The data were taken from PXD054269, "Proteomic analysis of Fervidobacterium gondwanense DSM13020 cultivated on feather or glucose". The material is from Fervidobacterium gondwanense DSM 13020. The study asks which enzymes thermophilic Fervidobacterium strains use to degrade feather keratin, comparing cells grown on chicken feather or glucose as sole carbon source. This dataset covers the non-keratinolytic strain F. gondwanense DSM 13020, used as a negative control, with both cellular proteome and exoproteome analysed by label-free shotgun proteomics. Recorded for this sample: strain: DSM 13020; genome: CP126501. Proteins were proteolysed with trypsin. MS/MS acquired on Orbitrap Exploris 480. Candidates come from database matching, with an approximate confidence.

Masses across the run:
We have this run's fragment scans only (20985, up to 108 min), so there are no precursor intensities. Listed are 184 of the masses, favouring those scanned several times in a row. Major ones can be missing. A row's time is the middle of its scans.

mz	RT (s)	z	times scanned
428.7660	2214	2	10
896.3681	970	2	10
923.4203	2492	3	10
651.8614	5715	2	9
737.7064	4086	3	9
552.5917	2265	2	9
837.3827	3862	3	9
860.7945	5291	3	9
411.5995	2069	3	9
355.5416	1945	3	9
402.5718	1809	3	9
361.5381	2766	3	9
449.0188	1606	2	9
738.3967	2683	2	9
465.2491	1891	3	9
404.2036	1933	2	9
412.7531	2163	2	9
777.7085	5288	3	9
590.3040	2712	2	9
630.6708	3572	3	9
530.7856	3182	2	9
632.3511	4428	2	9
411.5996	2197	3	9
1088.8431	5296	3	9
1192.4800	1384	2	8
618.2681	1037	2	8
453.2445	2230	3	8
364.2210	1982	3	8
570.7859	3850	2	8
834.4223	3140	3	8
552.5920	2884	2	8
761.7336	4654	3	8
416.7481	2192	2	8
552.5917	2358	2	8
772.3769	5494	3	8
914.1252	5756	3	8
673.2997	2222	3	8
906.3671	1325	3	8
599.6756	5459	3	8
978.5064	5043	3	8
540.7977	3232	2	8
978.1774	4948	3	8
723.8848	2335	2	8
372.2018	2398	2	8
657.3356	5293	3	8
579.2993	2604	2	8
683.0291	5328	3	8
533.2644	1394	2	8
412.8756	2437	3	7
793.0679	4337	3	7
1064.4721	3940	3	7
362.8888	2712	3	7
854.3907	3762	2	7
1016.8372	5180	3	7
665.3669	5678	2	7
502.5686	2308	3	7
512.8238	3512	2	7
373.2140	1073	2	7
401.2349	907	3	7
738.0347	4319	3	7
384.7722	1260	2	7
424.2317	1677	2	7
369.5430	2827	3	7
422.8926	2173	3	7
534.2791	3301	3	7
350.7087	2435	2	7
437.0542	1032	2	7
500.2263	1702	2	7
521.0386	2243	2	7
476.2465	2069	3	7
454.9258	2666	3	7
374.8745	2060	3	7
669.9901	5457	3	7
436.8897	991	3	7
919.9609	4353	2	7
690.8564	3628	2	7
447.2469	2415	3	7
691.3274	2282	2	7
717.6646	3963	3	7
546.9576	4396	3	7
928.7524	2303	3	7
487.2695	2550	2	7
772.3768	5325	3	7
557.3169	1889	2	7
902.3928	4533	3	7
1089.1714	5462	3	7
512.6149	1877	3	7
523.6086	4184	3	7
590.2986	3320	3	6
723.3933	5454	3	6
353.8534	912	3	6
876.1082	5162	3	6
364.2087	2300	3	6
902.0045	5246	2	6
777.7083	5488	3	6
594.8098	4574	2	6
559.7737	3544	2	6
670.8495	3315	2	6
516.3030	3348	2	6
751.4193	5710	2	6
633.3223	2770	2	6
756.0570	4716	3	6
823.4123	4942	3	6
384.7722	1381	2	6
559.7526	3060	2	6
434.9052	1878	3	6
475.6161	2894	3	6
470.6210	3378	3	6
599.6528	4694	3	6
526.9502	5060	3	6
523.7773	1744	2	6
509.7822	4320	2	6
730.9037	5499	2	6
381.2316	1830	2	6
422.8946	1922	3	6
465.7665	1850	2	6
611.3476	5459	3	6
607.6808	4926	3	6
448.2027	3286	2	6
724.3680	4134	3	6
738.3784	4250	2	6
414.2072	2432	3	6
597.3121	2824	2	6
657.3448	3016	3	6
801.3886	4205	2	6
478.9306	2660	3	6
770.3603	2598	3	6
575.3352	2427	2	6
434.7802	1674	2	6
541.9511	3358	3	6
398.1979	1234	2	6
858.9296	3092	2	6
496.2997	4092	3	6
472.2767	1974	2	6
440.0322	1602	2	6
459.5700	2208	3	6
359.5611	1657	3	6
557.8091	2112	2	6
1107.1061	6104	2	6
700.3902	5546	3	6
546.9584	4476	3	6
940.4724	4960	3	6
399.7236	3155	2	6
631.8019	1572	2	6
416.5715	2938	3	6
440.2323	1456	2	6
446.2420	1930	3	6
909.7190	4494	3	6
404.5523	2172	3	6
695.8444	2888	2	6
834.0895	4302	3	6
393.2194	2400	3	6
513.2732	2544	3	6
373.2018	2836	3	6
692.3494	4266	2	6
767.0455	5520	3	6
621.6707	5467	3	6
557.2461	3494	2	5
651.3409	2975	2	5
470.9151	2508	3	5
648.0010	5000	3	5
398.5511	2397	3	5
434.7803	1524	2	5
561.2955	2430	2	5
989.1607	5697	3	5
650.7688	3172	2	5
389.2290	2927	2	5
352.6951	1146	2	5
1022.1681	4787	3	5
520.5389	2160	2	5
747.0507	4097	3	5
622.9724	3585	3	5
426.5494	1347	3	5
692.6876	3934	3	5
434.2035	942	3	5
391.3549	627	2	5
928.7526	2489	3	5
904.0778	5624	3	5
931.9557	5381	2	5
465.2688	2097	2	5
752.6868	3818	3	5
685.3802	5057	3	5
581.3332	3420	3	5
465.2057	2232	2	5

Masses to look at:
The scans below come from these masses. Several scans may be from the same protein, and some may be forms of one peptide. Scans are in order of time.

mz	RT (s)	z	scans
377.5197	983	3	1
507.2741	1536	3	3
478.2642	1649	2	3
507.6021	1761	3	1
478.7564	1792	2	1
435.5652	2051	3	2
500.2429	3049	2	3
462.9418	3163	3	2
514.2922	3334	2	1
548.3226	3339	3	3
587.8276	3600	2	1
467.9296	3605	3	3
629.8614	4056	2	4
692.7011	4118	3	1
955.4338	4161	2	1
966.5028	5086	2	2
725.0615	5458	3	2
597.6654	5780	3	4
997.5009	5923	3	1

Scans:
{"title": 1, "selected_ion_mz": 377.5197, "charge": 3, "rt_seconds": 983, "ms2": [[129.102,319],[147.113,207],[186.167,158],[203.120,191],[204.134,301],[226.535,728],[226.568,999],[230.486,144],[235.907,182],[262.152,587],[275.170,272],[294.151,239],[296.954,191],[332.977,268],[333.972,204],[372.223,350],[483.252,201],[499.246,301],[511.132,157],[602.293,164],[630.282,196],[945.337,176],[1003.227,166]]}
Putative peptide: GRPMGMEPAGK
ID confidence: high, 99%
Source protein: Elongation factor G (SAMN02745226_00200, A0A1M7RV98)
Interpreted peaks: y1-H2O at 129.102, y1 at 147.113, y2 at 204.134, y3 at 275.170, b3-NH3 at 294.151, y4 at 372.223, y5-H2O at 483.252, b5 at 499.246, a6 at 602.293, b6 at 630.282

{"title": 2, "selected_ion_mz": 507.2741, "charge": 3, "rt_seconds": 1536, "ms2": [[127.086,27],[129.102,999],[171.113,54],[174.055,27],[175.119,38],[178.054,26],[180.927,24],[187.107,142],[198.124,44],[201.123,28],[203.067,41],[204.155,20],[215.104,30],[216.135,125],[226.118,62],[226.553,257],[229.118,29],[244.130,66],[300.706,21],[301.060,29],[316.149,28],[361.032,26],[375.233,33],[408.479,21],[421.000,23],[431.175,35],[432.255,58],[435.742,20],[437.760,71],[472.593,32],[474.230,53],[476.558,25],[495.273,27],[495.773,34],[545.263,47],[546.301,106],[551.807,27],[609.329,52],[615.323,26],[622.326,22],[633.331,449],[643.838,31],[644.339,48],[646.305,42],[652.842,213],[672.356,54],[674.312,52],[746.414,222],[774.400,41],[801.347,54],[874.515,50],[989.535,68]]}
Putative peptide: SKSDIDKISNGLSR
ID confidence: high, 99%
Source protein: Elongation factor G (SAMN02745226_00200, A0A1M7RV98)
Interpreted peaks: internal GL at 171.113, y1 at 175.119, b2-H2O at 198.124, internal IS at 201.123, internal SD at 203.067, b2 at 216.135, internal DI at 229.118, internal DK at 244.130, internal SDI at 316.149, y3 at 375.233, internal SDID at 431.175, y4 at 432.255, y8++ at 437.760, y9++ at 495.273, y9++ M+1 at 495.773, y5 at 546.301, y10++ at 551.807, y11++ at 609.329, y6-H2O at 615.323, y6 at 633.331, y12-H2O++ at 643.838, y12-NH3++ at 644.339, b6 at 646.305, y12++ at 652.842, y7 at 746.414, b7 at 774.400, y8 at 874.515, y9 at 989.535

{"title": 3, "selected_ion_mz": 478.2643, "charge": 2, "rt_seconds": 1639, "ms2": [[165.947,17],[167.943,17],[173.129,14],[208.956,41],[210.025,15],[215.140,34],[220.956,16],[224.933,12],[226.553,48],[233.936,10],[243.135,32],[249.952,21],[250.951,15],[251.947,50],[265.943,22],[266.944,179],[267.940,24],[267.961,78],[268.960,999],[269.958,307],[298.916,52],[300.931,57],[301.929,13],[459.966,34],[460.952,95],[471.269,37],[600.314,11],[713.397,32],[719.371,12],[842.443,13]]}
Putative peptide: IEIEPAQR
ID confidence: fairly high, 90%
Source protein: Elongation factor G (SAMN02745226_00200, A0A1M7RV98)
Interpreted peaks: a2 at 215.140, b2 at 243.135, y4 at 471.269, y5 at 600.314, y6 at 713.397, y7 at 842.443

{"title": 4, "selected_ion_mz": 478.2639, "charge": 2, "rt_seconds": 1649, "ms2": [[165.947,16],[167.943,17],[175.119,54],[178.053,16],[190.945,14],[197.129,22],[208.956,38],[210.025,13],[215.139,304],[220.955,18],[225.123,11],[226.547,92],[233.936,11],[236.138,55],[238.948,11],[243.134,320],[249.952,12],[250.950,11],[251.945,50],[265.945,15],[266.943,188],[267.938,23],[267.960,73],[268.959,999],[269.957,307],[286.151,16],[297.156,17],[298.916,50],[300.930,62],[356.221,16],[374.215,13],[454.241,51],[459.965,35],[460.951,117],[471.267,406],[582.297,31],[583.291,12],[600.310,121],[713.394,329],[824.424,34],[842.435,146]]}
Same precursor as scan 3 and at about the same time. The peaks in common include scan 3's b2, y4, y5, y6 and y7.
Putative peptide: IEIEPAQR
ID confidence: high, 99%
Source protein: Elongation factor G (SAMN02745226_00200, A0A1M7RV98)
Interpreted peaks: y1 at 175.119, a2 at 215.139, b2-H2O at 225.123, y4++ at 236.138, b2 at 243.134, y2-NH3 at 286.151, internal PAQ at 297.156, b3 at 356.221, y3 at 374.215, y4-NH3 at 454.241, y4 at 471.267, y5-H2O at 582.297, y5 at 600.310, y6 at 713.394, y7-H2O at 824.424, y7 at 842.435

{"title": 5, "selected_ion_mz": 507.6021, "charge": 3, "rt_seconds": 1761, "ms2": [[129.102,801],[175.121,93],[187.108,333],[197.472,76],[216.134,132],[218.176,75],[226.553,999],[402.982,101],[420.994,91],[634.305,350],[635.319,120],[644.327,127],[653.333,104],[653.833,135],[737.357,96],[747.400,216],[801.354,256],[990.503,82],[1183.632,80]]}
Compared with scan 2, this peptide measures about 0.98 Da heavier. Recurring here: that scan's b2 and y1. Shifted by that mass, divided by the ion's charge: that scan's y6 to 634.305, y7 to 747.400, y9 to 990.503, y12++ to 653.333.
Putative peptide: SKSDIDKISN(+0.98)GLSR
ID confidence: medium, 80%
Source protein: Elongation factor G (SAMN02745226_00200, A0A1M7RV98), if the peptide is right
Interpreted peaks: y1 at 175.121, b2 at 216.134, y6 at 634.305, y12-H2O++ at 644.327, y12++ at 653.333, y12++ M+1 at 653.833, y7 at 747.400, y9 at 990.503

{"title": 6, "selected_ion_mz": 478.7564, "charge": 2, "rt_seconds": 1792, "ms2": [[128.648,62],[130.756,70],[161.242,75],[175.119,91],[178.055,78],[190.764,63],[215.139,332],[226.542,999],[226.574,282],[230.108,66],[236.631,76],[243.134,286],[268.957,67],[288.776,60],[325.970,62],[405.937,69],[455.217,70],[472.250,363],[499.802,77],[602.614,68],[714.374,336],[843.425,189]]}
Relative to scan 3, the neutral mass is about 0.98 Da heavier. The peaks in common include that scan's b2. Shifted by that mass: scan 3's y4 to 472.250, y6 to 714.374, y7 to 843.425.
Putative peptide: IEIEPAQ(+0.98)R
ID confidence: fairly high, 95%
Source protein: Elongation factor G (SAMN02745226_00200, A0A1M7RV98)
Interpreted peaks: y1 at 175.119, a2 at 215.139, y4++ at 236.631, b2 at 243.134, y4-NH3 at 455.217, y4 at 472.250, y6 at 714.374, y7 at 843.425

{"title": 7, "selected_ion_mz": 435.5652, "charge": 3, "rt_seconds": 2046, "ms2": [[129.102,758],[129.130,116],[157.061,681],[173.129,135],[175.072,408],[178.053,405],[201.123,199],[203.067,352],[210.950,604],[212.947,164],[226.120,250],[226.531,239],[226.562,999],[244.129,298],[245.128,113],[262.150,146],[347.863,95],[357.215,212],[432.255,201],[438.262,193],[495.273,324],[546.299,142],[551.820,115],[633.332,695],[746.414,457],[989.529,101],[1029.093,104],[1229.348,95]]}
Against scan 2, the neutral mass is about 215.13 Da lighter. Shared peaks include scan 2's y4, y5, y6, y7, y9 and y9++.
Putative peptide: SDIDKISNGLSR
ID confidence: high, 99%
Source protein: Elongation factor G (SAMN02745226_00200, A0A1M7RV98)
Interpreted peaks: a2 at 175.072, b2 at 203.067, y2 at 262.150, internal IDK at 357.215, y4 at 432.255, y9++ at 495.273, y5 at 546.299, y6 at 633.332, y7 at 746.414, y9 at 989.529

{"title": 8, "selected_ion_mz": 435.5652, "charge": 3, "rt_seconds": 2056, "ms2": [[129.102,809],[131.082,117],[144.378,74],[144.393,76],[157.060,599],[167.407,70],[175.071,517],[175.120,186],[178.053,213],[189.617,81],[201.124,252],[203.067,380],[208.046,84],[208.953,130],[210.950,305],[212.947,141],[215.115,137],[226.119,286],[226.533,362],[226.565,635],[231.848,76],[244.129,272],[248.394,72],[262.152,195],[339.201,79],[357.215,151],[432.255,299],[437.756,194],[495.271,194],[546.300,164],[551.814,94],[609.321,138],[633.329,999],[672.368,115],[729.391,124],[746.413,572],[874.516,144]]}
Same precursor as scan 7 and at about the same time. Shared peaks include scan 7's b2, y2, y4, y5, y6, y7 and y9++.
Putative peptide: SDIDKISNGLSR
ID confidence: high, 99%
Source protein: Elongation factor G (SAMN02745226_00200, A0A1M7RV98)
Interpreted peaks: a2 at 175.071, y1 at 175.120, internal IS at 201.124, b2 at 203.067, internal DK at 244.129, y2 at 262.152, internal IDK at 357.215, y4 at 432.255, y8++ at 437.756, y9++ at 495.271, y5 at 546.300, y10++ at 551.814, y11++ at 609.321, y6 at 633.329, b6 at 672.368, y7-NH3 at 729.391, y7 at 746.413, y8 at 874.516

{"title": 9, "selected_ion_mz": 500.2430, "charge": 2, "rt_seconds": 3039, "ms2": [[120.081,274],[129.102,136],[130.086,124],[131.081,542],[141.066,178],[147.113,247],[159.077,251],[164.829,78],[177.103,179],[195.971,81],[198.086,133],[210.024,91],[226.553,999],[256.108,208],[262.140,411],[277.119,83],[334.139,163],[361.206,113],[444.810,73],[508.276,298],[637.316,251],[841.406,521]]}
Putative peptide: GTGFEFVDK
ID confidence: high, 99%
Source protein: Elongation factor G (SAMN02745226_00200, A0A1M7RV98)
Interpreted peaks: immonium F at 120.081, y1-H2O at 129.102, y1-NH3 at 130.086, a2 at 131.081, b2-H2O at 141.066, y1 at 147.113, b2 at 159.077, b3-H2O at 198.086, y2 at 262.140, internal FE at 277.119, internal GFE at 334.139, y3 at 361.206, y4 at 508.276, y5 at 637.316, y7 at 841.406

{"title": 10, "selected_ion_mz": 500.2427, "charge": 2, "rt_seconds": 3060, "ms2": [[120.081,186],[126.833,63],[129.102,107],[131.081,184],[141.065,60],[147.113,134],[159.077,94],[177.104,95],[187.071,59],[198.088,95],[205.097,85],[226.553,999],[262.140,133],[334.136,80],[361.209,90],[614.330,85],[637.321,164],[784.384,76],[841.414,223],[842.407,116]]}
The same precursor as scan 9 and at about the same time. The peaks in common include that scan's b2, y1, y2, y3, y5 and y7.
Putative peptide: GTGFEFVDK
ID confidence: high, 99%
Source protein: Elongation factor G (SAMN02745226_00200, A0A1M7RV98)
Interpreted peaks: immonium F at 120.081, y1-H2O at 129.102, a2 at 131.081, b2-H2O at 141.065, y1 at 147.113, b2 at 159.077, internal GF-CO at 177.104, b3-H2O at 198.088, internal GF at 205.097, y2 at 262.140, y3 at 361.209, y5 at 637.321, y6 at 784.384, y7 at 841.414

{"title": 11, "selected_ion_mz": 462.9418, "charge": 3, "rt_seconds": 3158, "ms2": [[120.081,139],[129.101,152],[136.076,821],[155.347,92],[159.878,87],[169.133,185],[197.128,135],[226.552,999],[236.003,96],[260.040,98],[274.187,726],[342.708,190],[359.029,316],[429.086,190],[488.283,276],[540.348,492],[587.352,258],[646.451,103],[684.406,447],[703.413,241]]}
Putative peptide: KGVLAAYPVVDVR
ID confidence: fairly high, 90%
Source protein: Elongation factor G (SAMN02745226_00200, A0A1M7RV98)
Interpreted peaks: immonium Y at 136.076, internal PV-CO at 169.133, internal PV at 197.128, y2 at 274.187, y6++ at 342.708, y4 at 488.283, b6 at 540.348, y5 at 587.352, y6 at 684.406, b7 at 703.413

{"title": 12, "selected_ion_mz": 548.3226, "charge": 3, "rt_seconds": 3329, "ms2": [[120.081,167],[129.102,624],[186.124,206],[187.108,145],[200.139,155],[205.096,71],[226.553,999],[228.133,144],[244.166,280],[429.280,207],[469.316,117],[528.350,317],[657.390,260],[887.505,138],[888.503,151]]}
Putative peptide: LKNIFGVDVEVGKPK
ID confidence: fairly high, 90%
Source protein: Elongation factor G (SAMN02745226_00200, A0A1M7RV98)
Interpreted peaks: immonium F at 120.081, y1-H2O at 129.102, y2 at 244.166, y4 at 429.280, b4 at 469.316, y5 at 528.350, y6 at 657.390, b8 at 887.505, b8 M+1 at 888.503

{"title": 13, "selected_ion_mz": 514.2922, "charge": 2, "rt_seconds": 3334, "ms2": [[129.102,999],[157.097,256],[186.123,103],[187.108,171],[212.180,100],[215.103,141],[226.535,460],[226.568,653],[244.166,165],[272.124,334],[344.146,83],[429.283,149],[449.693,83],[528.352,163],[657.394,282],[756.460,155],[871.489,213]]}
Compared with scan 12, the neutral mass is about 615.38 Da lighter. Recurring here: scan 12's y2, y4, y5 and y6. Moved by the same mass: scan 12's b8 to 272.124 (b3 here).
Putative peptide: GVDVEVGKPK
ID confidence: high, 99%
Source protein: Elongation factor G (SAMN02745226_00200, A0A1M7RV98)
Interpreted peaks: a2 at 129.102, b2 at 157.097, internal GK at 186.123, internal VD-CO at 187.108, internal VD at 215.103, y2 at 244.166, b3 at 272.124, internal DVE at 344.146, y4 at 429.283, y5 at 528.352, y6 at 657.394, y7 at 756.460, y8 at 871.489

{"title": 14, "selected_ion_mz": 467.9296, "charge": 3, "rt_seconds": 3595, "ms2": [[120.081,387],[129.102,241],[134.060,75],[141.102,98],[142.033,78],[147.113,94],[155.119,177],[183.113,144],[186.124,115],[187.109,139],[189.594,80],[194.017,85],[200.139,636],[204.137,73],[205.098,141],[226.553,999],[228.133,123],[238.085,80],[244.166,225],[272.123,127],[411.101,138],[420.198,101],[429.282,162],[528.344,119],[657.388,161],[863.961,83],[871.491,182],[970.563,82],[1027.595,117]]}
Against scan 12, the neutral mass is about 241.18 Da lighter. Recurring here: that scan's y2, y4, y5 and y6. Moved by the same mass: that scan's b4 to 228.133 (b2 here).
Putative peptide: NIFGVDVEVGKPK
ID confidence: high, 99%
Source protein: Elongation factor G (SAMN02745226_00200, A0A1M7RV98)
Interpreted peaks: immonium F at 120.081, y1-H2O at 129.102, y1 at 147.113, internal GK at 186.124, a2 at 200.139, internal FG at 205.098, b2 at 228.133, y2 at 244.166, internal GVD at 272.123, y4 at 429.282, y5 at 528.344, y6 at 657.388, y8 at 871.491, y9 at 970.563, y10 at 1027.595

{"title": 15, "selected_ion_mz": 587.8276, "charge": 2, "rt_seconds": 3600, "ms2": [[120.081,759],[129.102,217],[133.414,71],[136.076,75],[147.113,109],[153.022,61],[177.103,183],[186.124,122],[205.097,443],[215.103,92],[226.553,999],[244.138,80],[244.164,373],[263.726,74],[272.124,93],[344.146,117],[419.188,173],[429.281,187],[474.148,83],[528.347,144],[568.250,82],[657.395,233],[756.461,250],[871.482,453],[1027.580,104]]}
Against scan 13, this peptide measures about 147.07 Da heavier. Recurring here: scan 13's y2, y4, y5, y6, y7 and y8. Shifted by that mass: scan 13's b3 to 419.188 (b4 here).
Putative peptide: FGVDVEVGKPK
ID confidence: high, 99%
Source protein: Elongation factor G (SAMN02745226_00200, A0A1M7RV98)
Interpreted peaks: immonium F at 120.081, y1-H2O at 129.102, y1 at 147.113, a2 at 177.103, internal GK at 186.124, b2 at 205.097, internal VD at 215.103, y2 at 244.164, internal GVD at 272.124, internal DVE at 344.146, b4 at 419.188, y4 at 429.281, y5 at 528.347, y6 at 657.395, y7 at 756.461, y8 at 871.482, y10 at 1027.580

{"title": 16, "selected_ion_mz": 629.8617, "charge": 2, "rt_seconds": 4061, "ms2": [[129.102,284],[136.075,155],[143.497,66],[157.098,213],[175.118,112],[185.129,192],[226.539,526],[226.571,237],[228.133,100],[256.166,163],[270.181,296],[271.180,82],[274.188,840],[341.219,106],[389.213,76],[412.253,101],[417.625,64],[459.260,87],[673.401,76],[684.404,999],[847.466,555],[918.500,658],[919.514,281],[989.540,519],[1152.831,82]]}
Against scan 11, the neutral mass is about 128.09 Da lighter. Shared peaks include scan 11's y2 and y6. Moved by the same mass: that scan's b6 to 412.253 (b5 here).
Putative peptide: GVLAAYPVVDVR
ID confidence: high, 99%
Source protein: Elongation factor G (SAMN02745226_00200, A0A1M7RV98)
Interpreted peaks: a2 at 129.102, immonium Y at 136.075, b2 at 157.098, y1 at 175.118, internal LA at 185.129, internal LAA at 256.166, b3 at 270.181, y2 at 274.188, b4 at 341.219, y3 at 389.213, b5 at 412.253, internal YPVV at 459.260, y6 at 684.404, y7 at 847.466, y8 at 918.500, y9 at 989.540

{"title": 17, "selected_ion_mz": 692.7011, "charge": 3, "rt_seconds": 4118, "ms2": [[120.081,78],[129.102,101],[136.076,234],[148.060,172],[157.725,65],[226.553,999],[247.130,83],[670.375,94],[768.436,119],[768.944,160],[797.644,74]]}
Putative peptide: KGM(+15.99)QQAKPVLLEPVMYVE
ID confidence: low, 55%
Source protein: Elongation factor G (SAMN02745226_00200, A0A1M7RV98), if the peptide is right
Interpreted peaks: immonium Y at 136.076, y1 at 148.060, y2 at 247.130, b12++ at 670.375, b14++ at 768.436, b14++ M+1 at 768.944

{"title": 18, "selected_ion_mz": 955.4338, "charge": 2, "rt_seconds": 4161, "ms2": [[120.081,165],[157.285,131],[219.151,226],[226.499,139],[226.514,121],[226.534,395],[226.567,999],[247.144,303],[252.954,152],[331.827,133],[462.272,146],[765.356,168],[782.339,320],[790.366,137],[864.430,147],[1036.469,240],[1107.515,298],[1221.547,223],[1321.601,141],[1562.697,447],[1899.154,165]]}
Putative peptide: VFTPDENAGDVMGDISSR
ID confidence: fairly high, 90%
Source protein: Elongation factor G (SAMN02745226_00200, A0A1M7RV98)
Interpreted peaks: immonium F at 120.081, a2 at 219.151, b2 at 247.144, y4 at 462.272, y7 at 765.356, y8 at 864.430, y10 at 1036.469, y11 at 1107.515, y12 at 1221.547, y15 at 1562.697

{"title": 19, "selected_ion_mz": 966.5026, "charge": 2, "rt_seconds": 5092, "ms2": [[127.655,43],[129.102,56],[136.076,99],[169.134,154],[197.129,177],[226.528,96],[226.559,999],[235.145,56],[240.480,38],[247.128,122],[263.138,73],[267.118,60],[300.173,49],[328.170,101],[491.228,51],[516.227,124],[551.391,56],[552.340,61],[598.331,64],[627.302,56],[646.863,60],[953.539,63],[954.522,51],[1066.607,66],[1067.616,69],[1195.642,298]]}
Putative peptide: GMQQAKPVLLEPVMYVE
ID confidence: fairly high, 90%
Source protein: Elongation factor G (SAMN02745226_00200, A0A1M7RV98)
Interpreted peaks: immonium Y at 136.076, y2 at 247.128, internal PVM at 328.170, b5 at 516.227, internal PVLLE at 552.340, b11++ at 598.331, b6-NH3 at 627.302, b12++ at 646.863, b9 at 953.539, b10 at 1066.607, b10 M+1 at 1067.616, b11 at 1195.642

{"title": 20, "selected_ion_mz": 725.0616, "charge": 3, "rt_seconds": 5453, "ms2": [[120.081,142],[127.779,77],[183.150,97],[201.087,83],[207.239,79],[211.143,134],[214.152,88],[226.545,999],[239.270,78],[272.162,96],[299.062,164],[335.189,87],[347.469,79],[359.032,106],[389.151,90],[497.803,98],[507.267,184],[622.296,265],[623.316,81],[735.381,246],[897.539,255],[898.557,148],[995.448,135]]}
Putative peptide: GITVVKAEVPLAEMLDFQGR
ID confidence: fairly high, 90%
Source protein: Elongation factor G (SAMN02745226_00200, A0A1M7RV98)
Interpreted peaks: immonium F at 120.081, b3 at 272.162, b10++ at 497.803, y4 at 507.267, y5 at 622.296, y6 at 735.381, b9 at 897.539, y8 at 995.448

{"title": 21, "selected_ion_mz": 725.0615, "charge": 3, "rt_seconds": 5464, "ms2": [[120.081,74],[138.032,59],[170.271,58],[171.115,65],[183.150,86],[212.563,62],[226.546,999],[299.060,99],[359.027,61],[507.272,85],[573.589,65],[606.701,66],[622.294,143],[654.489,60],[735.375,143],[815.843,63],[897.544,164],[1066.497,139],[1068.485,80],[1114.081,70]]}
The same precursor as scan 20 and at about the same time. Shared peaks include that scan's b9, y4, y5 and y6.
Putative peptide: GITVVKAEVPLAEMLDFQGR
ID confidence: fairly high, 90%
Source protein: Elongation factor G (SAMN02745226_00200, A0A1M7RV98)
Interpreted peaks: immonium F at 120.081, b2 at 171.115, y4 at 507.272, y5 at 622.294, y6 at 735.375, b9 at 897.544, y9 at 1066.497

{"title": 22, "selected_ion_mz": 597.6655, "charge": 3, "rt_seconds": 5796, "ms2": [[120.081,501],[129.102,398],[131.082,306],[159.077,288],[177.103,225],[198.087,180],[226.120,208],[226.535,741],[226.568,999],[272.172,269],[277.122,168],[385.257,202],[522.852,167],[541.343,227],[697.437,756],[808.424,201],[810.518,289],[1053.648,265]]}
Putative peptide: GTGFEFVDKIVGGVIPR
ID confidence: fairly high, 90%
Source protein: Elongation factor G (SAMN02745226_00200, A0A1M7RV98)
Interpreted peaks: immonium F at 120.081, a2 at 131.082, b2 at 159.077, b3-H2O at 198.087, y2 at 272.172, y3 at 385.257, y5 at 541.343, y7 at 697.437, y8 at 810.518, y10 at 1053.648

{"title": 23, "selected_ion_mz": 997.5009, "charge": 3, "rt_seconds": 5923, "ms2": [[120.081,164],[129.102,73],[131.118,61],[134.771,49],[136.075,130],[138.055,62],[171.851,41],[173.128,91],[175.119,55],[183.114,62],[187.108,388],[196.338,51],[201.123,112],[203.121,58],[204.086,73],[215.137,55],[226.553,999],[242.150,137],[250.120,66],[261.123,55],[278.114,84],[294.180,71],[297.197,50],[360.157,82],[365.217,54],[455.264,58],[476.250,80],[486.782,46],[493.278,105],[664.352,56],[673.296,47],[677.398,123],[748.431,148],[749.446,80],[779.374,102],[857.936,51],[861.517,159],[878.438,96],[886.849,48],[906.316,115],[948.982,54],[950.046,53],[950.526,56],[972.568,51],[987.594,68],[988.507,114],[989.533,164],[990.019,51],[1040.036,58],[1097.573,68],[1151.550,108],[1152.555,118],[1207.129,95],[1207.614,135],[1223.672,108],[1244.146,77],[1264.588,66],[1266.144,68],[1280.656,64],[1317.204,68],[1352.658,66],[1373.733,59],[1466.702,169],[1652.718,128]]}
Putative peptide: VTLFDGSYHEVDSSDISFQIAAIQAFK isolated at M+2
ID confidence: fairly high, 90%
Source protein: Elongation factor G (SAMN02745226_00200, A0A1M7RV98)
Interpreted peaks: immonium F at 120.081, y1-H2O at 129.102, immonium Y at 136.075, a2 at 173.128, y3++ at 183.114, b2 at 201.123, y2 at 294.180, y3 at 365.217, y4-NH3 at 476.250, y9-NH3++ at 486.782, y4 at 493.278, b12-H2O++ at 673.296, y6 at 677.398, y7 at 748.431, y8 at 861.517, y9-NH3 at 972.568, y11 at 1223.672, y23++ at 1264.588, b15 at 1652.718

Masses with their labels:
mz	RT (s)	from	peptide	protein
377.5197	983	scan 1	GRPMGMEPAGK	Elongation factor G (A0A1M7RV98)
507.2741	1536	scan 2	SKSDIDKISNGLSR	Elongation factor G (A0A1M7RV98)
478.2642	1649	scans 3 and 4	IEIEPAQR	Elongation factor G (A0A1M7RV98)
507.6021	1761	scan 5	SKSDIDKISN(+0.98)GLSR (uncertain)	Elongation factor G (A0A1M7RV98), if the peptide is right
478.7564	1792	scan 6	IEIEPAQ(+0.98)R	Elongation factor G (A0A1M7RV98)
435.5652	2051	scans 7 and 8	SDIDKISNGLSR	Elongation factor G (A0A1M7RV98)
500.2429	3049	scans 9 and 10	GTGFEFVDK	Elongation factor G (A0A1M7RV98)
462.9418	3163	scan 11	KGVLAAYPVVDVR	Elongation factor G (A0A1M7RV98)
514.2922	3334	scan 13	GVDVEVGKPK	Elongation factor G (A0A1M7RV98)
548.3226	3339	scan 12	LKNIFGVDVEVGKPK	Elongation factor G (A0A1M7RV98)
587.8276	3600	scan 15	FGVDVEVGKPK	Elongation factor G (A0A1M7RV98)
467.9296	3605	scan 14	NIFGVDVEVGKPK	Elongation factor G (A0A1M7RV98)
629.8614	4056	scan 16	GVLAAYPVVDVR	Elongation factor G (A0A1M7RV98)
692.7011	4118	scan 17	KGM(+15.99)QQAKPVLLEPVMYVE (uncertain)	Elongation factor G (A0A1M7RV98), if the peptide is right
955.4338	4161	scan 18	VFTPDENAGDVMGDISSR	Elongation factor G (A0A1M7RV98)
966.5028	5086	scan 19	GMQQAKPVLLEPVMYVE	Elongation factor G (A0A1M7RV98)
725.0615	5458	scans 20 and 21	GITVVKAEVPLAEMLDFQGR	Elongation factor G (A0A1M7RV98)
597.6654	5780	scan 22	GTGFEFVDKIVGGVIPR	Elongation factor G (A0A1M7RV98)
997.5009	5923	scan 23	VTLFDGSYHEVDSSDISFQIAAIQAFK isolated at M+2	Elongation factor G (A0A1M7RV98)

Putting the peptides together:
- Scans 1, 2, 3, 4, 6, 7, 8, 9, 10, 11, 12, 13, 14, 15, 16, 18, 19, 20, 21, 22 and 23: 16 peptides of Elongation factor G (SAMN02745226_00200, A0A1M7RV98). These scans cover residues 400-413, 449-463, 495-519, 535-574, 576-610 and 612-642 of its 685 residues. Scans 5 and 17 may belong here too.